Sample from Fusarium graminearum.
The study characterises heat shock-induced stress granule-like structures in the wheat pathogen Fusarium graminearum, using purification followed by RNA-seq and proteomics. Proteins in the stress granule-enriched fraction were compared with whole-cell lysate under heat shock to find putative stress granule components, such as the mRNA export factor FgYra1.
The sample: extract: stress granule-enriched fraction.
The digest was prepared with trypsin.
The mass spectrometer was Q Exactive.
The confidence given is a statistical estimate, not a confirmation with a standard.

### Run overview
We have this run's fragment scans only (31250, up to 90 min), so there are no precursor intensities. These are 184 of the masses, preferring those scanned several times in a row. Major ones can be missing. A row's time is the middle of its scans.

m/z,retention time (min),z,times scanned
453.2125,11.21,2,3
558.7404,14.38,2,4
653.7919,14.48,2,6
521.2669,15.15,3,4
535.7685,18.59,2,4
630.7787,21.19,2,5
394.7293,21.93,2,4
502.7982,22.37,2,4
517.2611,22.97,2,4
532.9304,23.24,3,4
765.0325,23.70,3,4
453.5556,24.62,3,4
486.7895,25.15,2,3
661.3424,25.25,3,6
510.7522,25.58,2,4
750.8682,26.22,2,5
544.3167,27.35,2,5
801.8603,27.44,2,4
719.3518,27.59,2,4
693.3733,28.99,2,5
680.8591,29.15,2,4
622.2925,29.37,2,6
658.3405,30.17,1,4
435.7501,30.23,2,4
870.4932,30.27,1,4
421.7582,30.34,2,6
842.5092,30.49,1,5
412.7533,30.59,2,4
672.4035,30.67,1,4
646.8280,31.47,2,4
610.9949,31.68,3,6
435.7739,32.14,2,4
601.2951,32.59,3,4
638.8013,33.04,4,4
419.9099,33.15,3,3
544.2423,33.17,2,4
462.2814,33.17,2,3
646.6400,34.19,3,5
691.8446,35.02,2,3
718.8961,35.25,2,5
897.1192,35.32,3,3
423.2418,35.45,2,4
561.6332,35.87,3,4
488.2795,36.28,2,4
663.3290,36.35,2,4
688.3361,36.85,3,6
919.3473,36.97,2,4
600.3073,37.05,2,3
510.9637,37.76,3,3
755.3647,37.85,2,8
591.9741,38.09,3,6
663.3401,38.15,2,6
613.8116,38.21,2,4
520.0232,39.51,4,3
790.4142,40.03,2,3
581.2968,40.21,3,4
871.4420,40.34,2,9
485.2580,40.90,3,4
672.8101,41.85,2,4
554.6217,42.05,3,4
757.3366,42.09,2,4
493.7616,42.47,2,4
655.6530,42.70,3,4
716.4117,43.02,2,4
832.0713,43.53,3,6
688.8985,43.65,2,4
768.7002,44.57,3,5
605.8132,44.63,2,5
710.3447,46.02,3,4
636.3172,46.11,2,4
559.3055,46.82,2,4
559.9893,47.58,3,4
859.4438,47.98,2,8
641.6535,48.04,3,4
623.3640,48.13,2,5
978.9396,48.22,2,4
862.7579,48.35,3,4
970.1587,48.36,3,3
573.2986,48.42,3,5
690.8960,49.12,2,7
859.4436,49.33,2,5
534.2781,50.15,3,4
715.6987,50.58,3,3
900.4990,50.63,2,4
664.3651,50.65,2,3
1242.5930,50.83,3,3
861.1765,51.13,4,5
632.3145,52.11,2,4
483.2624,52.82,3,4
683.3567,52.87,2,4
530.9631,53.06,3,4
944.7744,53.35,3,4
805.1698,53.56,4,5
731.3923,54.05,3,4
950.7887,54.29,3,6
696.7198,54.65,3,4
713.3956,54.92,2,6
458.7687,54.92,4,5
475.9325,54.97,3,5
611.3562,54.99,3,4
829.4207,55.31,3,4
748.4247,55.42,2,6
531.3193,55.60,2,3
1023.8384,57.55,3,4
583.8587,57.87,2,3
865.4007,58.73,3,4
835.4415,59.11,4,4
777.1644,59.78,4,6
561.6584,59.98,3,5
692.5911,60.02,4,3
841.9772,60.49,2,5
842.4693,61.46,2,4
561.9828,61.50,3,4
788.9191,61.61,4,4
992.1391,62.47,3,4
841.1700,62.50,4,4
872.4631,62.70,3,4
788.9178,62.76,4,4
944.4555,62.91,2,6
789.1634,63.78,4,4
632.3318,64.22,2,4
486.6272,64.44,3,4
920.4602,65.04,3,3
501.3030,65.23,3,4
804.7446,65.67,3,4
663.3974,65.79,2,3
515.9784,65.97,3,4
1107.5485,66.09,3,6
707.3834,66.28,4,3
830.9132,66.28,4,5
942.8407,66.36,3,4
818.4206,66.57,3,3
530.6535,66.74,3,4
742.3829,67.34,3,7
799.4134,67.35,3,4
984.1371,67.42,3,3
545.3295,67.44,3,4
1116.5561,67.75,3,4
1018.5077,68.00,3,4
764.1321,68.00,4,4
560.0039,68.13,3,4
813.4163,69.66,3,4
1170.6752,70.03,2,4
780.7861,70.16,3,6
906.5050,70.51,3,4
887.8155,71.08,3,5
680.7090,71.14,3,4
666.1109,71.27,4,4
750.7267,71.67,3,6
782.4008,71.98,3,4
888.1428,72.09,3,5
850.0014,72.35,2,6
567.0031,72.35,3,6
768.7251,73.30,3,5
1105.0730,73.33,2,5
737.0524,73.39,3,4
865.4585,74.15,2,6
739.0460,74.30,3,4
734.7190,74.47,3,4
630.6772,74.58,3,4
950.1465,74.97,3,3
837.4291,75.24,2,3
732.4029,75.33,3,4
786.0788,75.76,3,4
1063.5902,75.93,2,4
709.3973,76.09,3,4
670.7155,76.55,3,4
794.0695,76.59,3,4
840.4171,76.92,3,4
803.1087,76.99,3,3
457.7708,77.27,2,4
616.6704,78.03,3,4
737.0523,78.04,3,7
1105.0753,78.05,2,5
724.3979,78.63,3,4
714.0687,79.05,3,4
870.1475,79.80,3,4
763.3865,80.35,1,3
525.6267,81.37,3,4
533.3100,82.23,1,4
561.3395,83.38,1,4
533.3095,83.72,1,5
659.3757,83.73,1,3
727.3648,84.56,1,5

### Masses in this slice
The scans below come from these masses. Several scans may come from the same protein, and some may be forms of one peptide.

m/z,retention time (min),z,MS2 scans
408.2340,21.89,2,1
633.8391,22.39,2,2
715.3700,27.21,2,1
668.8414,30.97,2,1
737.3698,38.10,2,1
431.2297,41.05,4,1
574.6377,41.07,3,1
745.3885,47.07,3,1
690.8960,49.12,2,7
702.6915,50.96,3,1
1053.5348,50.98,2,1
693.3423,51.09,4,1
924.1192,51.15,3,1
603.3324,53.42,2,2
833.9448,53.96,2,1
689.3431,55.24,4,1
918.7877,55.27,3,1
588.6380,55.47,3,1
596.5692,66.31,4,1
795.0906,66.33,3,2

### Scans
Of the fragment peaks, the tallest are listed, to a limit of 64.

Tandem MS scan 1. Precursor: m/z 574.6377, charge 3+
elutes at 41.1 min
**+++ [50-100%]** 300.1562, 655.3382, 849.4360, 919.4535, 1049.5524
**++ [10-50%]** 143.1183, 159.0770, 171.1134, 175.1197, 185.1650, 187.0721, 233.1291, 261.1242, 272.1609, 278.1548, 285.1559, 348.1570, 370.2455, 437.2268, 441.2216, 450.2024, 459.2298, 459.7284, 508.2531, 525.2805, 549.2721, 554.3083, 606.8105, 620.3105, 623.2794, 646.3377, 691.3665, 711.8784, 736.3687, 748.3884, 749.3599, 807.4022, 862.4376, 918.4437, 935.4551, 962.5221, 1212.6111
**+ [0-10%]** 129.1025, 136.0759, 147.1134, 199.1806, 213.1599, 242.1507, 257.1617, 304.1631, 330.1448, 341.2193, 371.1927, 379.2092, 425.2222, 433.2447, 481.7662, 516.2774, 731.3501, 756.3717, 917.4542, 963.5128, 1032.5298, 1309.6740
Candidate: DAIIPYSLTGHIHER (99%)
From: Semialdehyde dehydrogenase NAD-binding domain-containing protein (FUG_LOCUS89257, A0A2H3H9Z3, Gibberella zeae)
Identified fragments: immonium Y at 136.0759 | a2 at 159.0770 | y1 at 175.1197 | b2 at 187.0721 | int(PY-CO) at 233.1291 | int(PY) at 261.1242 | a3 at 272.1609 | b3 at 300.1562 | y2 at 304.1631 | int(PYS-H2O) at 330.1448 | int(PYS) at 348.1570 | y7 2+ at 425.2222 | y3 at 441.2216 | y8 2+ at 481.7662 | y9-H2O 2+ at 516.2774 | y9 2+ at 525.2805 | y4 at 554.3083 | y10 2+ at 606.8105 | y11-H2O 2+ at 646.3377 | y11 2+ at 655.3382 | y5 at 691.3665 | y12 2+ at 711.8784 | y6 at 748.3884 | y7 at 849.4360 | y8 at 962.5221 | y9-NH3 at 1032.5298 | y9 at 1049.5524 | y10 at 1212.6111 | y11 at 1309.6740

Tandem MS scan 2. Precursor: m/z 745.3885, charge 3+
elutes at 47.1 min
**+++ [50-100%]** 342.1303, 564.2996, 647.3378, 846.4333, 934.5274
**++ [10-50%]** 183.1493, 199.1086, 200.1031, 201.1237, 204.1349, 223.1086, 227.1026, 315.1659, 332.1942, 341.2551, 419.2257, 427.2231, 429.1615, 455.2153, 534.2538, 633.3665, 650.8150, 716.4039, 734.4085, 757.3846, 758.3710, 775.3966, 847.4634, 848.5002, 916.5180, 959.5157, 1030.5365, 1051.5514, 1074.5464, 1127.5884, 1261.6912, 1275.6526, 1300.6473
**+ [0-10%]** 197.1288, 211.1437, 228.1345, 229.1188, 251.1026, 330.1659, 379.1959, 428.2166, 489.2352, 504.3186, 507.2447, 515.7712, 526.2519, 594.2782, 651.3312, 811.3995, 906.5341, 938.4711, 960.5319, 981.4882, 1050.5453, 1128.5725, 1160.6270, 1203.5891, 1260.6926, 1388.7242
Candidate: KVIYETLSPEDIAQLDSQGK (99%)
From: Semialdehyde dehydrogenase NAD-binding domain-containing protein (FUG_LOCUS89257, A0A2H3H9Z3, Gibberella zeae)
Identified fragments: int(PE-CO) at 199.1086 | int(AQ) at 200.1031 | int(LS) at 201.1237 | y2 at 204.1349 | b2-NH3 at 211.1437 | int(PE) at 227.1026 | int(DI) at 229.1188 | y3-NH3 at 315.1659 | y3 at 332.1942 | b3 at 341.2551 | int(PED) at 342.1303 | y7-H2O 2+ at 379.1959 | y4 at 419.2257 | int(LSPE) at 427.2231 | int(DIAQ) at 428.2166 | int(SPED) at 429.1615 | int(PEDI) at 455.2153 | b4 at 504.3186 | int(IYET) at 507.2447 | int(PEDIA) at 526.2519 | y5 at 534.2538 | b5 at 633.3665 | y6 at 647.3378 | b6-H2O at 716.4039 | b6 at 734.4085 | y7-H2O at 757.3846 | y7-NH3 at 758.3710 | y7 at 775.3966 | y8 at 846.4333 | a8 at 906.5341 | b8-H2O at 916.5180 | b8 at 934.5274 | y9 at 959.5157 | y10 at 1074.5464 | b10 at 1160.6270 | y11 at 1203.5891 | b11 at 1275.6526 | y12 at 1300.6473 | b12 at 1388.7242

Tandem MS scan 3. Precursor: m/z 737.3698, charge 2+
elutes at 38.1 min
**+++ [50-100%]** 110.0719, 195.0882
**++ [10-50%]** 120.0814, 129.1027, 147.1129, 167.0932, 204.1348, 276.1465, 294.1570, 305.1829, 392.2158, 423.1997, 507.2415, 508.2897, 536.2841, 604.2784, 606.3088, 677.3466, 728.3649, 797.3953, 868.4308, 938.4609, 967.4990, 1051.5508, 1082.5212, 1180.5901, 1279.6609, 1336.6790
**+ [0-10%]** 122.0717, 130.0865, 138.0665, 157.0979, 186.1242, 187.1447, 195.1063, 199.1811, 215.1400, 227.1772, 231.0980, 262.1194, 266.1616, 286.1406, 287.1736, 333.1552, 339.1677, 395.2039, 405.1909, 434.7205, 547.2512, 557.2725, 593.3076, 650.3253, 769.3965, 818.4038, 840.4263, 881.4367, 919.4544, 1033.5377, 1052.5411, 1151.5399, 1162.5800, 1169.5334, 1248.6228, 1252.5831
Candidate: HGVEIGGFAVDSTGK (99%)
From: Semialdehyde dehydrogenase NAD-binding domain-containing protein (FUG_LOCUS89257, A0A2H3H9Z3, Gibberella zeae)
Identified fragments: immonium H at 110.0719 | immonium F at 120.0814 | y1-H2O at 129.1027 | y1-NH3 at 130.0865 | y1 at 147.1129 | int(GV) at 157.0979 | a2 at 167.0932 | y2-H2O at 186.1242 | b2 at 195.0882 | y2 at 204.1348 | int(GGF) at 262.1194 | a3 at 266.1616 | b3-H2O at 276.1465 | int(GVE) at 286.1406 | y3-H2O at 287.1736 | b3 at 294.1570 | y3 at 305.1829 | int(GGFA) at 333.1552 | y4 at 392.2158 | a4 at 395.2039 | b4-H2O at 405.1909 | b4 at 423.1997 | b9 2+ at 434.7205 | y5 at 507.2415 | a5 at 508.2897 | b5 at 536.2841 | b6 at 593.3076 | y6 at 606.3088 | b7 at 650.3253 | y7 at 677.3466 | precursor-H2O 2+ at 728.3649 | a8 at 769.3965 | b8 at 797.3953 | b9 at 868.4308 | y9 at 881.4367 | y10 at 938.4609 | b10 at 967.4990 | y11-H2O at 1033.5377 | y11 at 1051.5508 | b11 at 1082.5212 | b12-H2O at 1151.5399 | y12-H2O at 1162.5800 | y12 at 1180.5901 | b13-H2O at 1252.5831 | y13 at 1279.6609 | y14 at 1336.6790

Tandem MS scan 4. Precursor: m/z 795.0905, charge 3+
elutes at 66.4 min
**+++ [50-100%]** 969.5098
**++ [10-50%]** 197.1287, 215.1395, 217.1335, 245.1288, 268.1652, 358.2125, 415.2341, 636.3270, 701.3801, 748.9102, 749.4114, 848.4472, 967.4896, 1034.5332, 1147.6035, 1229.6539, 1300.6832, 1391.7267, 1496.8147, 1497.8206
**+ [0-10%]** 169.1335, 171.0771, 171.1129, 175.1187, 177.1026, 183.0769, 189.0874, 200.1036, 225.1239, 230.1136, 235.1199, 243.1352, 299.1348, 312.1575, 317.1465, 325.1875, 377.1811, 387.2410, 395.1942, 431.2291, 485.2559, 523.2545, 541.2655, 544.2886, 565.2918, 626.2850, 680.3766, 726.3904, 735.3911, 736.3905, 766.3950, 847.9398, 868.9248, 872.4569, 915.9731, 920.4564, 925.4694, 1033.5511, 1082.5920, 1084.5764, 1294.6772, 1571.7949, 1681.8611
Candidate: EISTQLNTPVAFIPHVAGWFR (99%)
From: Semialdehyde dehydrogenase NAD-binding domain-containing protein (FUG_LOCUS89257, A0A2H3H9Z3, Gibberella zeae)
Identified fragments: y1 at 175.1187 | a2 at 215.1395 | b2-H2O at 225.1239 | b2 at 243.1352 | int(PVA) at 268.1652 | int(STQ-H2O) at 299.1348 | b3-H2O at 312.1575 | int(STQ) at 317.1465 | int(FIP) at 358.2125 | int(PVAF) at 415.2341 | y8 2+ at 485.2559 | b5-H2O at 541.2655 | y4 at 565.2918 | y5 at 636.3270 | y6 at 735.3911 | y13 2+ at 748.9102 | y13 2+ isotope at 749.4114 | y15-NH3 2+ at 847.9398 | y7 at 872.4569 | b9-NH3 at 967.4896 | y8 at 969.5098 | y9 at 1082.5920 | y10 at 1229.6539 | y11 at 1300.6832 | y13 at 1496.8147 | y13 isotope at 1497.8206

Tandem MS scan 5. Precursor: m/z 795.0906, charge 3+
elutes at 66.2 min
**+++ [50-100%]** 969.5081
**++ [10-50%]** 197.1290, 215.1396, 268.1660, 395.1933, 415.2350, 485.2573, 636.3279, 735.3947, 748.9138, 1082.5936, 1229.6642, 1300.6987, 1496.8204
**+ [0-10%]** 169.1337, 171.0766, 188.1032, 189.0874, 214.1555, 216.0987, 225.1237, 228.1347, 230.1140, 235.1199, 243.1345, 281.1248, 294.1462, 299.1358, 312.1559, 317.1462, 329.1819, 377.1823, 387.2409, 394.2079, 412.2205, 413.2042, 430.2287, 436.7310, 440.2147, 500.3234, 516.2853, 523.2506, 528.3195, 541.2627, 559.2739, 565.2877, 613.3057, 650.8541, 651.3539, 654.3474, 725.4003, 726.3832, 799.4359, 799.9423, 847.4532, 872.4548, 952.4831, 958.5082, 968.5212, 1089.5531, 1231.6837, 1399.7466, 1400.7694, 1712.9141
Same precursor as scan 4 and at about the same time. Recurring here: that scan's y7, y8, y8 2+, y9, y10, y11, y13 and y13 2+.
Candidate: EISTQLNTPVAFIPHVAGWFR (99%)
From: Semialdehyde dehydrogenase NAD-binding domain-containing protein (FUG_LOCUS89257, A0A2H3H9Z3, Gibberella zeae)
Identified fragments: int(PV-CO) at 169.1337 | int(ST-H2O) at 171.0766 | int(NT-CO) at 188.1032 | int(ST) at 189.0874 | int(PV) at 197.1290 | a2 at 215.1396 | int(NT) at 216.0987 | b2-H2O at 225.1237 | int(LN) at 228.1347 | int(TQ) at 230.1140 | int(PH) at 235.1199 | b2 at 243.1345 | int(PVA) at 268.1660 | int(STQ-H2O) at 299.1358 | b3-H2O at 312.1559 | int(STQ) at 317.1462 | int(LNT) at 329.1819 | int(NTPV) at 412.2205 | b4-H2O at 413.2042 | int(PVAF) at 415.2350 | int(ISTQ) at 430.2287 | y7 2+ at 436.7310 | y8 2+ at 485.2573 | int(PVAFI) at 528.3195 | b5-H2O at 541.2627 | b5 at 559.2739 | y4 at 565.2877 | y5 at 636.3279 | y11 2+ at 650.8541 | y11 2+ isotope at 651.3539 | b6-H2O at 654.3474 | y6 at 735.3947 | y13 2+ at 748.9138 | y14 2+ at 799.4359 | y14 2+ isotope at 799.9423 | y15-H2O 2+ at 847.4532 | y7 at 872.4548 | y8-NH3 at 952.4831 | y17-NH3 2+ at 968.5212 | y8 at 969.5081 | y9 at 1082.5936 | y10 at 1229.6642 | y11 at 1300.6987 | y13 at 1496.8204

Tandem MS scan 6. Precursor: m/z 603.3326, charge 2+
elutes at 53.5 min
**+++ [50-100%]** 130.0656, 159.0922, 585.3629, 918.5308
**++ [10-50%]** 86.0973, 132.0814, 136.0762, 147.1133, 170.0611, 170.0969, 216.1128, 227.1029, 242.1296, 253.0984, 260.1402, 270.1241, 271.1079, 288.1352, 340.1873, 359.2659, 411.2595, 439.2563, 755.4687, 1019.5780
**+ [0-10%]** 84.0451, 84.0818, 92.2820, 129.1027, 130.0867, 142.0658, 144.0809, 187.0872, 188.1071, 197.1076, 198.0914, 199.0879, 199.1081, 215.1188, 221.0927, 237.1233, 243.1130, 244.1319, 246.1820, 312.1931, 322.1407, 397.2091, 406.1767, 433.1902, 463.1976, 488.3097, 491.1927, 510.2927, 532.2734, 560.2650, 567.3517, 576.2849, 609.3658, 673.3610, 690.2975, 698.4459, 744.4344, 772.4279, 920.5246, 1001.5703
Candidate: WTYGLPELVK (99%)
From: Semialdehyde dehydrogenase NAD-binding domain-containing protein (FUG_LOCUS89257, A0A2H3H9Z3, Gibberella zeae)
Identified fragments: immonium E-H2O at 84.0451 | immonium K-NH3 at 84.0818 | immonium L/I at 86.0973 | y1-H2O at 129.1027 | y1-NH3 at 130.0867 | immonium Y at 136.0762 | y1 at 147.1133 | immonium W at 159.0922 | int(PE-CO) at 199.1081 | int(YG) at 221.0927 | int(PE) at 227.1029 | y2 at 246.1820 | a2 at 260.1402 | b2-H2O at 270.1241 | b2 at 288.1352 | int(TYG) at 322.1407 | int(LPE) at 340.1873 | y3 at 359.2659 | int(GLPE) at 397.2091 | b3-H2O at 433.1902 | int(PELV) at 439.2563 | y4 at 488.3097 | y9 2+ at 510.2927 | y5-H2O at 567.3517 | y5 at 585.3629 | y6 at 698.4459 | y7 at 755.4687 | y8 at 918.5308 | y9-H2O at 1001.5703 | y9 at 1019.5780

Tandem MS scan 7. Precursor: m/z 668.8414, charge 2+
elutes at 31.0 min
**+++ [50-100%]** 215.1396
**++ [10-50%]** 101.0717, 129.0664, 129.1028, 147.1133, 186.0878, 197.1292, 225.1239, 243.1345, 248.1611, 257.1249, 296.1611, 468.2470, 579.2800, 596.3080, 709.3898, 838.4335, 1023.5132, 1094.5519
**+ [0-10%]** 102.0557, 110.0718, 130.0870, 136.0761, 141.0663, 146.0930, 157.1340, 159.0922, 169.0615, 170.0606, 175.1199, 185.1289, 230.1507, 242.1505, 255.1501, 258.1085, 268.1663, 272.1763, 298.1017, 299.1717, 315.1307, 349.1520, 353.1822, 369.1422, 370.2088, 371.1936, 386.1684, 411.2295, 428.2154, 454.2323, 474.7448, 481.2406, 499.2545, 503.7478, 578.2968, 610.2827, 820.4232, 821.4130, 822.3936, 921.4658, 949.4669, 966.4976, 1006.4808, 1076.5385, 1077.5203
Candidate: ELAGQELQGYTK (99%)
From: Semialdehyde dehydrogenase NAD-binding domain-containing protein (FUG_LOCUS89257, A0A2H3H9Z3, Gibberella zeae)
Identified fragments: immonium Q at 101.0717 | a1 at 102.0557 | int(AG) at 129.0664 | y1-H2O at 129.1028 | y1-NH3 at 130.0870 | immonium Y at 136.0761 | y1 at 147.1133 | int(LA-CO) at 157.1340 | int(LA) at 185.1289 | int(GQ) at 186.0878 | a2 at 215.1396 | b2-H2O at 225.1239 | y2-H2O at 230.1507 | int(LQ) at 242.1505 | b2 at 243.1345 | y2 at 248.1611 | int(AGQ) at 257.1249 | int(QE) at 258.1085 | b3-H2O at 296.1611 | int(LQG) at 299.1717 | int(GQE) at 315.1307 | int(QGY) at 349.1520 | b4-H2O at 353.1822 | int(LAGQ) at 370.2088 | b4 at 371.1936 | int(AGQE) at 386.1684 | y3 at 411.2295 | int(GQEL) at 428.2154 | y4 at 468.2470 | y8-H2O 2+ at 474.7448 | b5-H2O at 481.2406 | b5 at 499.2545 | y9-NH3 2+ at 503.7478 | y5-H2O at 578.2968 | y5-NH3 at 579.2800 | y5 at 596.3080 | b6-H2O at 610.2827 | y6 at 709.3898 | y7-H2O at 820.4232 | y7-NH3 at 821.4130 | y7 at 838.4335 | y8-NH3 at 949.4669 | y8 at 966.4976 | y9-NH3 at 1006.4808 | y9 at 1023.5132 | y10-H2O at 1076.5385 | y10-NH3 at 1077.5203 | y10 at 1094.5519

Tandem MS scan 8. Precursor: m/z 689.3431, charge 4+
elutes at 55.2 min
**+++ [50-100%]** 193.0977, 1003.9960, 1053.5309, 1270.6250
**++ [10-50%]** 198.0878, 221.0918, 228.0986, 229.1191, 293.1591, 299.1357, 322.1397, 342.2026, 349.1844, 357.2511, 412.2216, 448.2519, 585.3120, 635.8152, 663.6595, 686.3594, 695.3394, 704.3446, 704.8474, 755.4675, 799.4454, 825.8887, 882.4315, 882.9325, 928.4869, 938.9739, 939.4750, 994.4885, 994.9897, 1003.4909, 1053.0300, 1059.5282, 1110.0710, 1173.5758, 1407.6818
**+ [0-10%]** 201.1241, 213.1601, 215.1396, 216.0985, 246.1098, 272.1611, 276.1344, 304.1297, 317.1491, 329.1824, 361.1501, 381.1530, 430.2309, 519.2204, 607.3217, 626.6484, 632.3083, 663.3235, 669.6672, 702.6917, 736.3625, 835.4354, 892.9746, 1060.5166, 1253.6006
Candidate: GYTGSALVELLNEHPNMELTHVSSR (99%)
From: Semialdehyde dehydrogenase NAD-binding domain-containing protein (FUG_LOCUS89257, A0A2H3H9Z3, Gibberella zeae)
Identified fragments: a2 at 193.0977 | int(GSA-H2O) at 198.0878 | int(VE-CO) at 201.1241 | int(LV) at 213.1601 | int(LT) at 215.1396 | int(GSA) at 216.0985 | b2 at 221.0918 | int(TGS-H2O) at 228.0986 | int(VE) at 229.1191 | int(TGS) at 246.1098 | int(SAL) at 272.1611 | y5 2+ at 293.1591 | b3-H2O at 304.1297 | int(TGSA) at 317.1491 | b3 at 322.1397 | int(GSAL) at 329.1824 | int(LVE) at 342.2026 | y3 at 349.1844 | b4-H2O at 361.1501 | int(NEH) at 381.1530 | y4 at 448.2519 | b6-H2O at 519.2204 | y5 at 585.3120 | b7-H2O at 632.3083 | y11 2+ at 635.8152 | y6 at 686.3594 | y12-H2O 2+ at 695.3394 | y12 2+ at 704.3446 | y12 2+ isotope at 704.8474 | y7 at 799.4454 | y14 2+ at 825.8887 | y15 2+ at 882.4315 | y15 2+ isotope at 882.9325 | y8 at 928.4869 | y16 2+ at 938.9739 | y16 2+ isotope at 939.4750 | y17-H2O 2+ at 994.4885 | y17-NH3 2+ at 994.9897 | y17 2+ at 1003.4909 | y17 2+ isotope at 1003.9960 | y18 2+ at 1053.0300 | y18 2+ isotope at 1053.5309 | y9 at 1059.5282 | y10 at 1173.5758 | y11-NH3 at 1253.6006 | y11 at 1270.6250 | y12 at 1407.6818

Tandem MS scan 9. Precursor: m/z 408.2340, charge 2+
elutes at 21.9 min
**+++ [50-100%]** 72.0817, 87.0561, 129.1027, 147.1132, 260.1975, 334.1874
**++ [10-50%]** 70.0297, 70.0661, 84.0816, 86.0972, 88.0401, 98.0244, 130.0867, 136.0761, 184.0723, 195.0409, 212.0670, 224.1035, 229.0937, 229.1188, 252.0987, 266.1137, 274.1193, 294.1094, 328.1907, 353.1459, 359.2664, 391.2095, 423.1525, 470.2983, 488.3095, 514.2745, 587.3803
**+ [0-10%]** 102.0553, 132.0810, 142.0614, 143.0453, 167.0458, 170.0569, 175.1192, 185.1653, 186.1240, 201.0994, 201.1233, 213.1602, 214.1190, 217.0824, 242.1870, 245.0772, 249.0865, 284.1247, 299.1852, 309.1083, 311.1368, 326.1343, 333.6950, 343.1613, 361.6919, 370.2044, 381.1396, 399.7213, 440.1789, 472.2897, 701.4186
Candidate: NNVEVLK (99%)
From: Semialdehyde dehydrogenase NAD-binding domain-containing protein (FUG_LOCUS89257, A0A2H3H9Z3, Gibberella zeae)
Identified fragments: immonium V at 72.0817 | immonium K-NH3 at 84.0816 | immonium L/I at 86.0972 | a1 at 87.0561 | immonium E at 102.0553 | y1-H2O at 129.1027 | y1-NH3 at 130.0867 | y1 at 147.1132 | int(VL-CO) at 185.1653 | int(NV-CO) at 186.1240 | a2 at 201.0994 | int(VE-CO) at 201.1233 | b2-NH3 at 212.0670 | int(VL) at 213.1602 | int(NV) at 214.1190 | b2 at 229.0937 | int(VE) at 229.1188 | y2-H2O at 242.1870 | y2 at 260.1975 | b3-NH3 at 311.1368 | int(NVE) at 343.1613 | y3 at 359.2664 | precursor-NH3 2+ at 399.7213 | b4-NH3 at 440.1789 | y4-H2O at 470.2983 | y4 at 488.3095 | y5 at 587.3803 | y6 at 701.4186

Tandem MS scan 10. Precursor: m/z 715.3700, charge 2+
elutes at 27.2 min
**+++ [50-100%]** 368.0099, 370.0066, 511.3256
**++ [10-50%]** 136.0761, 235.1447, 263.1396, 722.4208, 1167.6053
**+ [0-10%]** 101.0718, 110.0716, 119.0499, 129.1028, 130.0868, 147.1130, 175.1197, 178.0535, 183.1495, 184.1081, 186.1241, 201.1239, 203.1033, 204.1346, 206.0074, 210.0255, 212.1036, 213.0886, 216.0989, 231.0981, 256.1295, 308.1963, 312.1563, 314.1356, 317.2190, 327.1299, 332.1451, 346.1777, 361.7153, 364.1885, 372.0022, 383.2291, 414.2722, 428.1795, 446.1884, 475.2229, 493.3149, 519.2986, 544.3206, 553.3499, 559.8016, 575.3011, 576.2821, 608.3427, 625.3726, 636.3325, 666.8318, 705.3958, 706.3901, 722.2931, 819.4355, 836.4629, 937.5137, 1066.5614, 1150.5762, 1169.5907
Candidate: YVTETNPNPPLGK (99%)
From: Semialdehyde dehydrogenase NAD-binding domain-containing protein (FUG_LOCUS89257, A0A2H3H9Z3, Gibberella zeae)
Identified fragments: y1-H2O at 129.1028 | y1-NH3 at 130.0868 | immonium Y at 136.0761 | y1 at 147.1130 | int(NP-CO) at 184.1081 | y2-H2O at 186.1241 | int(VT) at 201.1239 | int(TE-CO) at 203.1033 | y2 at 204.1346 | int(NP) at 212.1036 | int(TE-H2O) at 213.0886 | int(TN) at 216.0989 | int(TE) at 231.0981 | a2 at 235.1447 | b2 at 263.1396 | int(PPL) at 308.1963 | int(TET-H2O) at 314.1356 | y3 at 317.2190 | int(TET) at 332.1451 | b3-H2O at 346.1777 | y7 2+ at 361.7153 | b3 at 364.1885 | y4 at 414.2722 | int(TETN) at 446.1884 | b4-H2O at 475.2229 | y5 at 511.3256 | y11-H2O 2+ at 575.3011 | y6-NH3 at 608.3427 | y6 at 625.3726 | y7-NH3 at 705.3958 | y7 at 722.4208 | y8-NH3 at 819.4355 | y8 at 836.4629 | y9 at 937.5137 | y10 at 1066.5614 | y11-NH3 at 1150.5762 | y11 at 1167.6053

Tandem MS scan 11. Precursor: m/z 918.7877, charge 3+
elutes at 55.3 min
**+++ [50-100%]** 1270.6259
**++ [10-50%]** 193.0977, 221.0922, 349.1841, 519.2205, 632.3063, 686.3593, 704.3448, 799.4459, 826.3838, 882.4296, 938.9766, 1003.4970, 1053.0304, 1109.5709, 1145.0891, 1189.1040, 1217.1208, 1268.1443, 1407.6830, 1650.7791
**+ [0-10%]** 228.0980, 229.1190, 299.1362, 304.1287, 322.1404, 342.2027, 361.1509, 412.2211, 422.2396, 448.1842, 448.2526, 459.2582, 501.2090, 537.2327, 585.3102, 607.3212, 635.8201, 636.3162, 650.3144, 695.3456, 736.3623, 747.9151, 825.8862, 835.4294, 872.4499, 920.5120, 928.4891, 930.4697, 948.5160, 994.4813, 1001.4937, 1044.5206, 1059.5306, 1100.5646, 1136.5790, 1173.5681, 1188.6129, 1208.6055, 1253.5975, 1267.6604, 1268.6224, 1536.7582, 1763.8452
The same neutral mass as scan 8, at another charge and at about the same time. The peaks in common include that scan's y11 2+, y12, y12 2+, y14 2+, y15 2+, y16 2+, y17 2+ and y18 2+.
Candidate: GYTGSALVELLNEHPNMELTHVSSR (99%)
From: Semialdehyde dehydrogenase NAD-binding domain-containing protein (FUG_LOCUS89257, A0A2H3H9Z3, Gibberella zeae)
Identified fragments: a2 at 193.0977 | b2 at 221.0922 | int(VE) at 229.1190 | b3-H2O at 304.1287 | b3 at 322.1404 | int(LVE) at 342.2027 | y3 at 349.1841 | b4-H2O at 361.1509 | b5-H2O at 448.1842 | y4 at 448.2526 | b6-H2O at 519.2205 | b6 at 537.2327 | y5 at 585.3102 | b7-H2O at 632.3063 | y11 2+ at 635.8201 | y11 2+ isotope at 636.3162 | b7 at 650.3144 | y6 at 686.3593 | y12-H2O 2+ at 695.3456 | y12 2+ at 704.3448 | y7 at 799.4459 | y14 2+ at 825.8862 | y14 2+ isotope at 826.3838 | y15 2+ at 882.4296 | y8 at 928.4891 | y16-NH3 2+ at 930.4697 | y16 2+ at 938.9766 | y17-H2O 2+ at 994.4813 | y17 2+ at 1003.4970 | y18-NH3 2+ at 1044.5206 | y18 2+ at 1053.0304 | y9 at 1059.5306 | y19-H2O 2+ at 1100.5646 | y19 2+ at 1109.5709 | y20-NH3 2+ at 1136.5790 | y20 2+ at 1145.0891 | y10 at 1173.5681 | y21 2+ at 1188.6129 | y22-NH3 2+ at 1208.6055 | y22 2+ at 1217.1208 | y11-NH3 at 1253.5975 | y11 at 1270.6259 | y12 at 1407.6830 | y14 at 1650.7791 | y15 at 1763.8452

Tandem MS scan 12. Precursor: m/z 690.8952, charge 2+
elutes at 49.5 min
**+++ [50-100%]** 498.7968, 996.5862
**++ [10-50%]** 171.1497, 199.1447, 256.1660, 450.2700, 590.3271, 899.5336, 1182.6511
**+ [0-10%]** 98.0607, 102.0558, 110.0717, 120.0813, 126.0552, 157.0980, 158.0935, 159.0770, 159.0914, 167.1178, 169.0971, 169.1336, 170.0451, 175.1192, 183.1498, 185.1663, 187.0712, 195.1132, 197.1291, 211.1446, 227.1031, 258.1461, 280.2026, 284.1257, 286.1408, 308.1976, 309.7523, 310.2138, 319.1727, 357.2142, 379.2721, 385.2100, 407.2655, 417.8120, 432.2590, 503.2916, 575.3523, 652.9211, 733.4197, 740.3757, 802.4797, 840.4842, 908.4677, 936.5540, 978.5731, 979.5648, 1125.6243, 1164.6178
Candidate: VVGEPPLVSAISGR (99%)
From: Semialdehyde dehydrogenase NAD-binding domain-containing protein (FUG_LOCUS89257, A0A2H3H9Z3, Gibberella zeae)
Identified fragments: immonium E at 102.0558 | int(VG) at 157.0980 | y1-NH3 at 158.0935 | int(SA) at 159.0770 | int(PP-CO) at 167.1178 | a2 at 171.1497 | y1 at 175.1192 | int(PL-CO) at 183.1498 | int(GE) at 187.0712 | int(PP) at 195.1132 | b2 at 199.1447 | int(PL) at 211.1446 | int(EP) at 227.1031 | b3 at 256.1660 | int(VSA) at 258.1461 | int(GEP) at 284.1257 | int(VGE) at 286.1408 | int(PPL) at 308.1976 | int(PLV) at 310.2138 | y3 at 319.1727 | a4 at 357.2142 | b4 at 385.2100 | int(PPLV) at 407.2655 | y4 at 432.2590 | y9 2+ at 450.2700 | y10 2+ at 498.7968 | y5 at 503.2916 | y6 at 590.3271 | y8 at 802.4797 | y9 at 899.5336 | y10-H2O at 978.5731 | y10-NH3 at 979.5648 | y10 at 996.5862 | y11 at 1125.6243 | y12 at 1182.6511

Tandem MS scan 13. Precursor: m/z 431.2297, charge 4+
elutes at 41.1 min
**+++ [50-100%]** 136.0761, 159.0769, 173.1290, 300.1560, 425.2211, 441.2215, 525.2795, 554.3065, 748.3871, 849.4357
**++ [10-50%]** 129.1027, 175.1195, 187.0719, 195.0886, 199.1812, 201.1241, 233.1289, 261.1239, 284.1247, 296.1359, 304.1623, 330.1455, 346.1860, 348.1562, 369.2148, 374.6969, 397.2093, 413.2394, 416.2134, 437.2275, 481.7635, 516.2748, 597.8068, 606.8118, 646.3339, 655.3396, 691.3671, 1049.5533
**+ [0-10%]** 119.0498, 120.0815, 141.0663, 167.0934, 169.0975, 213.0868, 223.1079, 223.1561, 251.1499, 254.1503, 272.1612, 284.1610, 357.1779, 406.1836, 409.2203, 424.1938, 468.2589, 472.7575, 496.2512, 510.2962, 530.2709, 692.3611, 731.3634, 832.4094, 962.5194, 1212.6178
The same neutral mass as scan 1, in a different charge state and at about the same time. The peaks in common include that scan's y7 2+, y8, y8 2+, y9, y9 2+, y10, y10 2+ and y11 2+.
Candidate: DAIIPYSLTGHIHER (99%)
From: Semialdehyde dehydrogenase NAD-binding domain-containing protein (FUG_LOCUS89257, A0A2H3H9Z3, Gibberella zeae)
Identified fragments: immonium Y at 136.0761 | a2 at 159.0769 | int(GH-CO) at 167.0934 | int(SL-CO) at 173.1290 | y1 at 175.1195 | b2 at 187.0719 | int(GH) at 195.0886 | int(SL) at 201.1241 | int(HI-CO) at 223.1561 | int(PY-CO) at 233.1289 | int(HI) at 251.1499 | int(PY) at 261.1239 | a3 at 272.1612 | int(TGH) at 296.1359 | b3 at 300.1560 | y2 at 304.1623 | int(PYS-H2O) at 330.1455 | y5 2+ at 346.1860 | int(PYS) at 348.1562 | y6 2+ at 374.6969 | int(LTGH) at 409.2203 | b4 at 413.2394 | y7-H2O 2+ at 416.2134 | y3-NH3 at 424.1938 | y7 2+ at 425.2211 | y11 3+ at 437.2275 | y3 at 441.2215 | y8-H2O 2+ at 472.7575 | y8 2+ at 481.7635 | b5 at 510.2962 | y9-H2O 2+ at 516.2748 | y9 2+ at 525.2795 | y4 at 554.3065 | y10-H2O 2+ at 597.8068 | y10 2+ at 606.8118 | y11-H2O 2+ at 646.3339 | y11 2+ at 655.3396 | y5 at 691.3671 | y6-NH3 at 731.3634 | y6 at 748.3871 | y7-NH3 at 832.4094 | y7 at 849.4357 | y8 at 962.5194 | y9 at 1049.5533 | y10 at 1212.6178

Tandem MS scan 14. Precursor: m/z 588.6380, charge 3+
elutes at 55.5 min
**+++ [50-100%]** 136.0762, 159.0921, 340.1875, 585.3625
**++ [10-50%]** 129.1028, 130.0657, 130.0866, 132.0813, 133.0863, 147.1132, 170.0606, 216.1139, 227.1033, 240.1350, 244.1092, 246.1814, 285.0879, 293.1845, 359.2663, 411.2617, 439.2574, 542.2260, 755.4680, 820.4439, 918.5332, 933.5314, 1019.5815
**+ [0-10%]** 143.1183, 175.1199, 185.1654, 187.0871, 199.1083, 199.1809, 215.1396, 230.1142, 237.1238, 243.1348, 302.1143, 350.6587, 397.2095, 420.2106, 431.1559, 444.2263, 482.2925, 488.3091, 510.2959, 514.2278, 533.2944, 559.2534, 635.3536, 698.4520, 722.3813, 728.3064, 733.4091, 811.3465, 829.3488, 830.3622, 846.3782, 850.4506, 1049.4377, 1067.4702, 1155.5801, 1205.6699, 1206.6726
Compared with scan 6, this peptide measures about 558.24 Da heavier. Shared peaks include that scan's y3, y4, y5, y6, y7, y8, y9 and y9 2+. Moved by the same mass: scan 6's b2 to 846.3782 (b6 here).
Candidate: WDEKWTYGLPELVK (99%)
From: Semialdehyde dehydrogenase NAD-binding domain-containing protein (FUG_LOCUS89257, A0A2H3H9Z3, Gibberella zeae)
Identified fragments: y1-H2O at 129.1028 | y1-NH3 at 130.0866 | immonium Y at 136.0762 | y1 at 147.1132 | immonium W at 159.0921 | int(PE-CO) at 199.1083 | int(EL-CO) at 215.1396 | int(PE) at 227.1033 | int(EL) at 243.1348 | y2 at 246.1814 | y5 2+ at 293.1845 | b2 at 302.1143 | int(LPE) at 340.1875 | y3 at 359.2663 | int(GLPE) at 397.2095 | b3 at 431.1559 | int(PELV) at 439.2574 | int(EKW) at 444.2263 | y4 at 488.3091 | y9 2+ at 510.2959 | b4-NH3 at 542.2260 | b4 at 559.2534 | y5 at 585.3625 | y6 at 698.4520 | b5-NH3 at 728.3064 | y7 at 755.4680 | b6-NH3 at 829.3488 | b6 at 846.3782 | y8 at 918.5332 | y9 at 1019.5815 | b8-NH3 at 1049.4377 | y10 at 1205.6699 | y10 isotope at 1206.6726

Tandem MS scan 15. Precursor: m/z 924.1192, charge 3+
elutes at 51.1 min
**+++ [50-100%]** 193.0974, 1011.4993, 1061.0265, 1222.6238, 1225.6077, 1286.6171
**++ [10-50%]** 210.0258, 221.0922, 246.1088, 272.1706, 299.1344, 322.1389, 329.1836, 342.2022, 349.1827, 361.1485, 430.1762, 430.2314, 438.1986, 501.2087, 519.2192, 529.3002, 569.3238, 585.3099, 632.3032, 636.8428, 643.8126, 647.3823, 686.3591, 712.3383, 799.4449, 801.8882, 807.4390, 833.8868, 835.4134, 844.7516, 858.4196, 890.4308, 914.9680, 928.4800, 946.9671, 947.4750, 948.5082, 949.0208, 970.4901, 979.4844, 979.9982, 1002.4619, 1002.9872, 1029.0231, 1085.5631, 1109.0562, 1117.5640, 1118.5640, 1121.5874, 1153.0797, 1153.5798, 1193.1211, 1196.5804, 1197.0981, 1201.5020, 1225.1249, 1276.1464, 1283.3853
Relative to scan 8, this peptide measures about 15.99 Da heavier. The peaks in common include that scan's b2, b3, y3, y5, y6, y7 and y8. Shifted by that mass, divided by the ion's charge: scan 8's y11 to 1286.6171, y11 2+ to 643.8126, y12 2+ to 712.3383, y14 2+ to 833.8868, y15 2+ to 890.4308.
Candidate: GYTGSALVELLNEHPNM(ox)ELTHVSSR (99%)
From: Semialdehyde dehydrogenase NAD-binding domain-containing protein (FUG_LOCUS89257, A0A2H3H9Z3, Gibberella zeae)
Identified fragments: a2 at 193.0974 | b2 at 221.0922 | int(TGS) at 246.1088 | b3 at 322.1389 | int(GSAL) at 329.1836 | int(LVE) at 342.2022 | y3 at 349.1827 | b4-H2O at 361.1485 | b6-H2O at 519.2192 | y5 at 585.3099 | b7-H2O at 632.3032 | y11 2+ at 643.8126 | y6 at 686.3591 | y12 2+ at 712.3383 | y7 at 799.4449 | y14-CH4SO 2+ at 801.8882 | y14 2+ at 833.8868 | y15 2+ at 890.4308 | y16-CH4SO 2+ at 914.9680 | y8 at 928.4800 | y16 2+ at 946.9671 | y16 2+ isotope at 947.4750 | y17-CH4SO 2+ at 979.4844 | y17-NH3 2+ at 1002.9872 | y17 2+ at 1011.4993 | y18-CH4SO 2+ at 1029.0231 | y18 2+ at 1061.0265 | y19-CH4SO 2+ at 1085.5631 | y19-NH3 2+ at 1109.0562 | y19 2+ at 1117.5640 | y20 2+ at 1153.0797 | y20 2+ isotope at 1153.5798 | y21 2+ at 1196.5804 | y11-CH4SO at 1222.6238 | y22 2+ at 1225.1249 | y11 at 1286.6171

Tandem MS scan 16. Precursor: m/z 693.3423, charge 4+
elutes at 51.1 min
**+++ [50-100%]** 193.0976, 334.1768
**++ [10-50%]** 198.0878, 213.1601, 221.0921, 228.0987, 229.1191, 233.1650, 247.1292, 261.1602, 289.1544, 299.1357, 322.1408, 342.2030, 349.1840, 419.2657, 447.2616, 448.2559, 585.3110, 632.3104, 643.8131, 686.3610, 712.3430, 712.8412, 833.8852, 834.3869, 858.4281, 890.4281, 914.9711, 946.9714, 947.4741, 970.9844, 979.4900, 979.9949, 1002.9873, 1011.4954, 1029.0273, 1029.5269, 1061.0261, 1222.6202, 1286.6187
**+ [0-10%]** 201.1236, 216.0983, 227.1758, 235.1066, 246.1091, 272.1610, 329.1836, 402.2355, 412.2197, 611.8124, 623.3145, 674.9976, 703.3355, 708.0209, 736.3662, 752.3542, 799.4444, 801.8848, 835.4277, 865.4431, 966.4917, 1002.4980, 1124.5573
Same neutral mass as scan 15, in a different charge state and at about the same time. Recurring here: that scan's y11, y11 2+, y12 2+, y14 2+, y15 2+, y16 2+, y17 2+ and y18 2+.
Candidate: GYTGSALVELLNEHPNM(ox)ELTHVSSR (99%)
From: Semialdehyde dehydrogenase NAD-binding domain-containing protein (FUG_LOCUS89257, A0A2H3H9Z3, Gibberella zeae)
Identified fragments: a2 at 193.0976 | int(GSA-H2O) at 198.0878 | int(GSA) at 216.0983 | b2 at 221.0921 | int(TGS-H2O) at 228.0987 | int(TGS) at 246.1091 | int(SAL) at 272.1610 | b3 at 322.1408 | int(GSAL) at 329.1836 | int(LVE) at 342.2030 | y3 at 349.1840 | y4 at 448.2559 | y5 at 585.3110 | y11-CH4SO 2+ at 611.8124 | b7-H2O at 632.3104 | y11 2+ at 643.8131 | y6 at 686.3610 | y12-H2O 2+ at 703.3355 | y12 2+ at 712.3430 | y12 2+ isotope at 712.8412 | y7 at 799.4444 | y14-CH4SO 2+ at 801.8848 | y14 2+ at 833.8852 | y14 2+ isotope at 834.3869 | y15-CH4SO 2+ at 858.4281 | y15 2+ at 890.4281 | y16-CH4SO 2+ at 914.9711 | y16 2+ at 946.9714 | y16 2+ isotope at 947.4741 | y17-CH4SO 2+ at 979.4900 | y17-CH4SO 2+ isotope at 979.9949 | y17-NH3 2+ at 1002.9873 | y17 2+ at 1011.4954 | y18-CH4SO 2+ at 1029.0273 | y18-CH4SO 2+ isotope at 1029.5269 | y18 2+ at 1061.0261 | y11-CH4SO at 1222.6202 | y11 at 1286.6187

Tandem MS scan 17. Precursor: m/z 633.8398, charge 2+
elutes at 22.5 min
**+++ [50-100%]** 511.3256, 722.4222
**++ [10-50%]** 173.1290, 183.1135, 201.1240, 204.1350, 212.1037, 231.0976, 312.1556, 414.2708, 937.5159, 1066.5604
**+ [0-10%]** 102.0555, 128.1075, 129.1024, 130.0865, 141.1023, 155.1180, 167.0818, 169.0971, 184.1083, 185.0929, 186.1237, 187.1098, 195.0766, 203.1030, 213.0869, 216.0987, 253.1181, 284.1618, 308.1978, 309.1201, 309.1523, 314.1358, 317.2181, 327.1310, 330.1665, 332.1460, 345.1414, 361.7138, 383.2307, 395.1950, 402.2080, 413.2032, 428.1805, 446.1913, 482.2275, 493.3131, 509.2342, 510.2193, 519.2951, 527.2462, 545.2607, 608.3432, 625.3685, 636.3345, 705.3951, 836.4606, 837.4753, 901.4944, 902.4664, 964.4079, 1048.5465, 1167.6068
Relative to scan 10, the neutral mass is about 163.06 Da lighter. The peaks in common include that scan's y5, y6, y7, y7 2+, y8, y9, y10 and y11. Shifted by that mass: scan 10's b3 to 201.1240 (b2 here).
Candidate: VTETNPNPPLGK (99%)
From: Semialdehyde dehydrogenase NAD-binding domain-containing protein (FUG_LOCUS89257, A0A2H3H9Z3, Gibberella zeae)
Identified fragments: immonium E at 102.0555 | y1-H2O at 129.1024 | y1-NH3 at 130.0865 | a2 at 173.1290 | b2-H2O at 183.1135 | int(NP-CO) at 184.1083 | y2-H2O at 186.1237 | y2-NH3 at 187.1098 | b2 at 201.1240 | int(TE-CO) at 203.1030 | y2 at 204.1350 | int(NP) at 212.1037 | int(TE-H2O) at 213.0869 | int(TN) at 216.0987 | int(TE) at 231.0976 | int(PPL) at 308.1978 | b3-H2O at 312.1556 | int(TET-H2O) at 314.1358 | y3 at 317.2181 | int(ETN-H2O) at 327.1310 | b3 at 330.1665 | int(TET) at 332.1460 | int(ETN) at 345.1414 | y7 2+ at 361.7138 | b4-H2O at 413.2032 | y4 at 414.2708 | int(TETN) at 446.1913 | y5 at 511.3256 | int(PNPPL) at 519.2951 | b5-H2O at 527.2462 | b5 at 545.2607 | y6-NH3 at 608.3432 | y6 at 625.3685 | y7-NH3 at 705.3951 | y7 at 722.4222 | y8 at 836.4606 | y9 at 937.5159 | y10-H2O at 1048.5465 | y10 at 1066.5604 | y11 at 1167.6068

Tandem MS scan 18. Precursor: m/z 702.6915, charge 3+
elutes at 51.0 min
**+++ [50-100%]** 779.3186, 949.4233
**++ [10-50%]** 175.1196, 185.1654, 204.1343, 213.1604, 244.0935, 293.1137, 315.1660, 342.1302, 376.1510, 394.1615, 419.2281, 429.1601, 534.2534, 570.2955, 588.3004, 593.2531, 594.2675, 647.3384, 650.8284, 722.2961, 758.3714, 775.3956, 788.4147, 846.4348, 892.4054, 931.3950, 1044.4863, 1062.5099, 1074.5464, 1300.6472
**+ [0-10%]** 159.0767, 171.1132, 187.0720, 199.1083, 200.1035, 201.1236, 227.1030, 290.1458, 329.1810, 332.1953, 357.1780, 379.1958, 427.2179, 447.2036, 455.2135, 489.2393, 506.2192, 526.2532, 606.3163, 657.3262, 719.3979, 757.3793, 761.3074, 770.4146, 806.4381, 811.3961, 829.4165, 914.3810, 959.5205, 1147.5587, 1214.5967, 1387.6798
Against scan 2, this peptide measures about 128.09 Da lighter. The peaks in common include scan 2's y4, y5, y6, y7, y8, y9, y10 and y12. Shifted by that mass: that scan's b3 to 213.1604 (b2 here), b6 to 606.3163 (b5 here), b8 to 806.4381 (b7 here), b11 to 1147.5587 (b10 here).
Candidate: VIYETLSPEDIAQLDSQGK (99%)
From: Semialdehyde dehydrogenase NAD-binding domain-containing protein (FUG_LOCUS89257, A0A2H3H9Z3, Gibberella zeae)
Identified fragments: a2 at 185.1654 | int(PE-CO) at 199.1083 | int(AQ) at 200.1035 | int(LS) at 201.1236 | y2 at 204.1343 | b2 at 213.1604 | int(PE) at 227.1030 | int(YE) at 293.1137 | y3-NH3 at 315.1660 | y3 at 332.1953 | int(PED) at 342.1302 | int(QLD) at 357.1780 | int(YET-H2O) at 376.1510 | y7-H2O 2+ at 379.1958 | int(YET) at 394.1615 | y4 at 419.2281 | int(LSPE) at 427.2179 | int(SPED) at 429.1601 | int(PEDI) at 455.2135 | int(PEDIA) at 526.2532 | y5 at 534.2534 | b5-H2O at 588.3004 | b5 at 606.3163 | y6 at 647.3384 | y12 2+ at 650.8284 | b6 at 719.3979 | y7-H2O at 757.3793 | y7-NH3 at 758.3714 | y7 at 775.3956 | b7-H2O at 788.4147 | b7 at 806.4381 | y8-NH3 at 829.4165 | y8 at 846.4348 | y9 at 959.5205 | y10 at 1074.5464 | b10 at 1147.5587 | y12 at 1300.6472 | y13 at 1387.6798

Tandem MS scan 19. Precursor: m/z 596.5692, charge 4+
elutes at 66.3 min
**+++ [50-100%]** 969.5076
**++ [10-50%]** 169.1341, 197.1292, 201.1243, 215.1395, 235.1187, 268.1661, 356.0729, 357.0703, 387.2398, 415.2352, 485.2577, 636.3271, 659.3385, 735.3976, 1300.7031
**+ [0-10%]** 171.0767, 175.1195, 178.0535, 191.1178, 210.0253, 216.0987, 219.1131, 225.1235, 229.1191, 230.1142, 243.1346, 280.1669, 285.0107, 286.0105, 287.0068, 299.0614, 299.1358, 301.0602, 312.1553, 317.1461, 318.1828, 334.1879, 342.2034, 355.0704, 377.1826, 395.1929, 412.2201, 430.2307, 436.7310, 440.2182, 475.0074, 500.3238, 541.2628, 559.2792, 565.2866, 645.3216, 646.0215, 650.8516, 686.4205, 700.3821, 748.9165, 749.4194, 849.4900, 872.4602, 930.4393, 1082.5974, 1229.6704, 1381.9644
The same neutral mass as scan 4, at another charge and at about the same time. Shared peaks include scan 4's y6, y7, y8, y8 2+, y9, y10, y11 and y13 2+.
Candidate: EISTQLNTPVAFIPHVAGWFR (99%)
From: Semialdehyde dehydrogenase NAD-binding domain-containing protein (FUG_LOCUS89257, A0A2H3H9Z3, Gibberella zeae)
Identified fragments: int(PV-CO) at 169.1341 | y1 at 175.1195 | int(AF-CO) at 191.1178 | int(PV) at 197.1292 | int(IS) at 201.1243 | a2 at 215.1395 | int(NT) at 216.0987 | int(AF) at 219.1131 | b2-H2O at 225.1235 | int(TQ) at 230.1142 | int(PH) at 235.1187 | b2 at 243.1346 | int(PVA) at 268.1661 | int(STQ-H2O) at 299.1358 | b3-H2O at 312.1553 | int(STQ) at 317.1461 | int(VAF) at 318.1828 | int(PHV) at 334.1879 | int(NTPV) at 412.2201 | int(PVAF) at 415.2352 | int(ISTQ) at 430.2307 | y7 2+ at 436.7310 | y8 2+ at 485.2577 | b5-H2O at 541.2628 | b5 at 559.2792 | y4 at 565.2866 | y5 at 636.3271 | y11 2+ at 650.8516 | y12 2+ at 700.3821 | y6 at 735.3976 | y13 2+ at 748.9165 | y13 2+ isotope at 749.4194 | y7 at 872.4602 | y8 at 969.5076 | y9 at 1082.5974 | y10 at 1229.6704 | y11 at 1300.7031

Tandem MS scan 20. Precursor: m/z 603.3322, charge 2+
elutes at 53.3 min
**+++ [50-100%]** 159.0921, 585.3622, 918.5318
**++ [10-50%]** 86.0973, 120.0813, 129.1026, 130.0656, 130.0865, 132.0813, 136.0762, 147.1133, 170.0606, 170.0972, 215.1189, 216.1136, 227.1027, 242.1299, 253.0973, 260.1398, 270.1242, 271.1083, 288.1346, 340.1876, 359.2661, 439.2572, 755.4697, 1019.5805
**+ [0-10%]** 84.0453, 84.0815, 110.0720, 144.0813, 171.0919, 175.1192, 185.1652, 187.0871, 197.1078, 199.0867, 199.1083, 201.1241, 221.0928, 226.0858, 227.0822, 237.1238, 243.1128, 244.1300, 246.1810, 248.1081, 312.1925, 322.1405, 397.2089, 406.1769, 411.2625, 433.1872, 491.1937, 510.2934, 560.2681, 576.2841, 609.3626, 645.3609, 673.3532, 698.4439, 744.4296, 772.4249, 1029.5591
The same precursor as scan 6 and at about the same time. Recurring here: scan 6's y2, y3, y5, y6, y7, y8, y9 and y9 2+.
Candidate: WTYGLPELVK (99%)
From: Semialdehyde dehydrogenase NAD-binding domain-containing protein (FUG_LOCUS89257, A0A2H3H9Z3, Gibberella zeae)
Identified fragments: immonium E-H2O at 84.0453 | immonium K-NH3 at 84.0815 | immonium L/I at 86.0973 | y1-H2O at 129.1026 | y1-NH3 at 130.0865 | immonium Y at 136.0762 | y1 at 147.1133 | immonium W at 159.0921 | int(PE-CO) at 199.1083 | int(YG) at 221.0928 | int(PE) at 227.1027 | y2 at 246.1810 | a2 at 260.1398 | b2-H2O at 270.1242 | b2 at 288.1346 | int(TYG) at 322.1405 | int(LPE) at 340.1876 | y3 at 359.2661 | int(GLPE) at 397.2089 | b3-H2O at 433.1872 | int(PELV) at 439.2572 | y9 2+ at 510.2934 | y5 at 585.3622 | y6 at 698.4439 | y7 at 755.4697 | y8 at 918.5318 | y9 at 1019.5805

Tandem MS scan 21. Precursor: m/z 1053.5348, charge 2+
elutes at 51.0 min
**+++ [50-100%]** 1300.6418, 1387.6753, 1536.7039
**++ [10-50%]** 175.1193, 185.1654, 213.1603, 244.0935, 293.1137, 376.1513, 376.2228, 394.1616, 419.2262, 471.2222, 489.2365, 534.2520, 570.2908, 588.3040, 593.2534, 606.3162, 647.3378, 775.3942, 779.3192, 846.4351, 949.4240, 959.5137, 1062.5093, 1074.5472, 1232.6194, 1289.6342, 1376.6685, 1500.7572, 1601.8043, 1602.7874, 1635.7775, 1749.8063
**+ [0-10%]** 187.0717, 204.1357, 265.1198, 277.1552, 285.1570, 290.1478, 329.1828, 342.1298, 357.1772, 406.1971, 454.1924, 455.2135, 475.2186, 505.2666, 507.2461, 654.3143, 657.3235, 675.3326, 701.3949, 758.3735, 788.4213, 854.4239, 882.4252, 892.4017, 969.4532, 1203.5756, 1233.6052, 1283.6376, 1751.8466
Same neutral mass as scan 18, in a different charge state and at about the same time. Shared peaks include that scan's y5, y6, y7, y8, y9, y10, y12 and y13.
Candidate: VIYETLSPEDIAQLDSQGK (99%)
From: Semialdehyde dehydrogenase NAD-binding domain-containing protein (FUG_LOCUS89257, A0A2H3H9Z3, Gibberella zeae)
Identified fragments: a2 at 185.1654 | y2 at 204.1357 | b2 at 213.1603 | int(YE-CO) at 265.1198 | int(IY) at 277.1552 | int(YE) at 293.1137 | int(PED) at 342.1298 | int(YET-H2O) at 376.1513 | b3 at 376.2228 | int(YET) at 394.1616 | int(IYE) at 406.1971 | y4 at 419.2262 | int(PEDI) at 455.2135 | b4 at 505.2666 | int(IYET) at 507.2461 | y5 at 534.2520 | b5-H2O at 588.3040 | b5 at 606.3162 | y6 at 647.3378 | int(PEDIAQ) at 654.3143 | b6-H2O at 701.3949 | y7-NH3 at 758.3735 | y7 at 775.3942 | b7-H2O at 788.4213 | y8 at 846.4351 | y9 at 959.5137 | y10 at 1074.5472 | y11 at 1203.5756 | y12 at 1300.6418 | y13 at 1387.6753 | y14 at 1500.7572 | y15 at 1601.8043
Probably co-isolated: DAGINVC(cam)SGGILGLGESSEDR (2+, m/z 1053.49): y1 at 175.1193 | b2 at 187.0717 | b3 at 244.0935 | y2 at 290.1478 | b4 at 357.1772 | b5 at 471.2222 | b6 at 570.2908 | y5 at 593.2534 | y7 at 779.3192 | y8 at 892.4017 | y9 at 949.4240 | y10 at 1062.5093 | y12 at 1232.6194 | y13 at 1289.6342 | y14 at 1376.6685 | y15 at 1536.7039 | y16 at 1635.7775 | y17 at 1749.8063

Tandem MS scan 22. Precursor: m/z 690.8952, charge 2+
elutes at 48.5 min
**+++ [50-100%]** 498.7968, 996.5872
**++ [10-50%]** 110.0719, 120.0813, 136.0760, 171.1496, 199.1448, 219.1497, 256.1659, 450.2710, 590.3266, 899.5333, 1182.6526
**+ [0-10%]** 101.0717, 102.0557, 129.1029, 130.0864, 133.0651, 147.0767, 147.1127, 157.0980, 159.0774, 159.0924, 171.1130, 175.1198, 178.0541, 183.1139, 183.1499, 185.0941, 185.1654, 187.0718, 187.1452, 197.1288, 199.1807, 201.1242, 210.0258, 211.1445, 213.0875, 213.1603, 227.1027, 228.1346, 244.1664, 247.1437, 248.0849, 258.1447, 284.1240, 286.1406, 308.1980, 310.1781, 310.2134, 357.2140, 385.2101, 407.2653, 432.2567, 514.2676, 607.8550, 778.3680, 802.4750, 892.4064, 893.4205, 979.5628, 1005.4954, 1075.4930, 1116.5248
Same precursor as scan 12. Recurring here: that scan's y4, y6, y8, y9, y9 2+, y10, y10 2+ and y12.
Candidate: VVGEPPLVSAISGR (99%)
From: Semialdehyde dehydrogenase NAD-binding domain-containing protein (FUG_LOCUS89257, A0A2H3H9Z3, Gibberella zeae)
Identified fragments: immonium E at 102.0557 | int(VG-CO) at 129.1029 | int(VG) at 157.0980 | int(SA) at 159.0774 | a2 at 171.1496 | y1 at 175.1198 | int(IS-H2O) at 183.1139 | int(PL-CO) at 183.1499 | int(LV-CO) at 185.1654 | int(GE) at 187.0718 | b2 at 199.1448 | int(IS) at 201.1242 | int(PL) at 211.1445 | int(LV) at 213.1603 | int(EP) at 227.1027 | b3 at 256.1659 | int(VSA) at 258.1447 | int(GEP) at 284.1240 | int(VGE) at 286.1406 | int(PPL) at 308.1980 | int(PLV) at 310.2134 | a4 at 357.2140 | b4 at 385.2101 | int(PPLV) at 407.2653 | y4 at 432.2567 | y9 2+ at 450.2710 | y10 2+ at 498.7968 | y6 at 590.3266 | y8 at 802.4750 | y9 at 899.5333 | y10-NH3 at 979.5628 | y10 at 996.5872 | y12 at 1182.6526

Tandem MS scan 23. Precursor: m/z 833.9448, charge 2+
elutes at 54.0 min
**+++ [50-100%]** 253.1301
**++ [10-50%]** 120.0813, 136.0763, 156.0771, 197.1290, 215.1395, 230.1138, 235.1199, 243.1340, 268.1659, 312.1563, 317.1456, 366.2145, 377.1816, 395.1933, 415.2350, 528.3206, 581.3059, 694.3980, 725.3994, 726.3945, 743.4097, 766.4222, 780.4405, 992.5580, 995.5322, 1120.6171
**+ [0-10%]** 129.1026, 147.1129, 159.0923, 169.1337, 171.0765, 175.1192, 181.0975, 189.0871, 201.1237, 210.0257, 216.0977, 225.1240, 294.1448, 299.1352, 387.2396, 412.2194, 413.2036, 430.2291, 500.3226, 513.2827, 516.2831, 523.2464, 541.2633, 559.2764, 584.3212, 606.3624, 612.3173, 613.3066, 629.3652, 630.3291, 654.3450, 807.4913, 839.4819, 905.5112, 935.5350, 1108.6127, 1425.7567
Against scan 19, the neutral mass is about 716.37 Da lighter. Shared peaks include scan 19's b2 and b5. Shifted by that mass: scan 19's y8 to 253.1301 (y2 here), y9 to 366.2145 (y3 here), y11 to 584.3212 (y5 here).
Candidate: EISTQLNTPVAFIPH (99%)
From: Semialdehyde dehydrogenase NAD-binding domain-containing protein (FUG_LOCUS89257, A0A2H3H9Z3, Gibberella zeae)
Identified fragments: immonium F at 120.0813 | y1 at 156.0771 | a2 at 215.1395 | b2-H2O at 225.1240 | y2-H2O at 235.1199 | b2 at 243.1340 | y2 at 253.1301 | int(PVA) at 268.1659 | int(STQ-H2O) at 299.1352 | b3-H2O at 312.1563 | int(STQ) at 317.1456 | y3 at 366.2145 | int(NTPV) at 412.2194 | b4-H2O at 413.2036 | int(PVAF) at 415.2350 | int(ISTQ) at 430.2291 | y4 at 513.2827 | int(PVAFI) at 528.3206 | b5-H2O at 541.2633 | b5 at 559.2764 | y5 at 584.3212 | b6-H2O at 654.3450 | y7 at 780.4405 | y9 at 995.5322 | y10 at 1108.6127

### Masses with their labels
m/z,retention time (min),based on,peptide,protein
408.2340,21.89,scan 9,NNVEVLK,Semialdehyde dehydrogenase NAD-binding domain-containing protein (A0A2H3H9Z3)
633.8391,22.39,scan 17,VTETNPNPPLGK,Semialdehyde dehydrogenase NAD-binding domain-containing protein (A0A2H3H9Z3)
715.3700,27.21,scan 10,YVTETNPNPPLGK,Semialdehyde dehydrogenase NAD-binding domain-containing protein (A0A2H3H9Z3)
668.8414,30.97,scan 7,ELAGQELQGYTK,Semialdehyde dehydrogenase NAD-binding domain-containing protein (A0A2H3H9Z3)
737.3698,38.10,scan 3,HGVEIGGFAVDSTGK,Semialdehyde dehydrogenase NAD-binding domain-containing protein (A0A2H3H9Z3)
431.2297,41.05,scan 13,DAIIPYSLTGHIHER,Semialdehyde dehydrogenase NAD-binding domain-containing protein (A0A2H3H9Z3)
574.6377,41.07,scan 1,DAIIPYSLTGHIHER,Semialdehyde dehydrogenase NAD-binding domain-containing protein (A0A2H3H9Z3)
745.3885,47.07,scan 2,KVIYETLSPEDIAQLDSQGK,Semialdehyde dehydrogenase NAD-binding domain-containing protein (A0A2H3H9Z3)
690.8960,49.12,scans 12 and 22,VVGEPPLVSAISGR,Semialdehyde dehydrogenase NAD-binding domain-containing protein (A0A2H3H9Z3)
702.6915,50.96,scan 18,VIYETLSPEDIAQLDSQGK,Semialdehyde dehydrogenase NAD-binding domain-containing protein (A0A2H3H9Z3)
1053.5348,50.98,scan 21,VIYETLSPEDIAQLDSQGK,Semialdehyde dehydrogenase NAD-binding domain-containing protein (A0A2H3H9Z3)
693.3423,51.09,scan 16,GYTGSALVELLNEHPNM(ox)ELTHVSSR,Semialdehyde dehydrogenase NAD-binding domain-containing protein (A0A2H3H9Z3)
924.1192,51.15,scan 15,GYTGSALVELLNEHPNM(ox)ELTHVSSR,Semialdehyde dehydrogenase NAD-binding domain-containing protein (A0A2H3H9Z3)
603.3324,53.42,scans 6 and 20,WTYGLPELVK,Semialdehyde dehydrogenase NAD-binding domain-containing protein (A0A2H3H9Z3)
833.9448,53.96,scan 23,EISTQLNTPVAFIPH,Semialdehyde dehydrogenase NAD-binding domain-containing protein (A0A2H3H9Z3)
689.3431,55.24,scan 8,GYTGSALVELLNEHPNMELTHVSSR,Semialdehyde dehydrogenase NAD-binding domain-containing protein (A0A2H3H9Z3)
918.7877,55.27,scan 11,GYTGSALVELLNEHPNMELTHVSSR,Semialdehyde dehydrogenase NAD-binding domain-containing protein (A0A2H3H9Z3)
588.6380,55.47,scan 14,WDEKWTYGLPELVK,Semialdehyde dehydrogenase NAD-binding domain-containing protein (A0A2H3H9Z3)
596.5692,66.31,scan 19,EISTQLNTPVAFIPHVAGWFR,Semialdehyde dehydrogenase NAD-binding domain-containing protein (A0A2H3H9Z3)
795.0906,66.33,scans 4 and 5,EISTQLNTPVAFIPHVAGWFR,Semialdehyde dehydrogenase NAD-binding domain-containing protein (A0A2H3H9Z3)

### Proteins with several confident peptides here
- Scans 1, 2, 3, 4, 5, 6, 7, 8, 9, 10, 11, 12, 13, 14, 15, 16, 17, 18, 19, 20, 21, 22 and 23: 14 peptides of Semialdehyde dehydrogenase NAD-binding domain-containing protein (FUG_LOCUS89257, A0A2H3H9Z3, Gibberella zeae). These scans cover residues 56-68, 86-122, 124-143, 181-194, 248-290 and 325-353 of its 391 residues.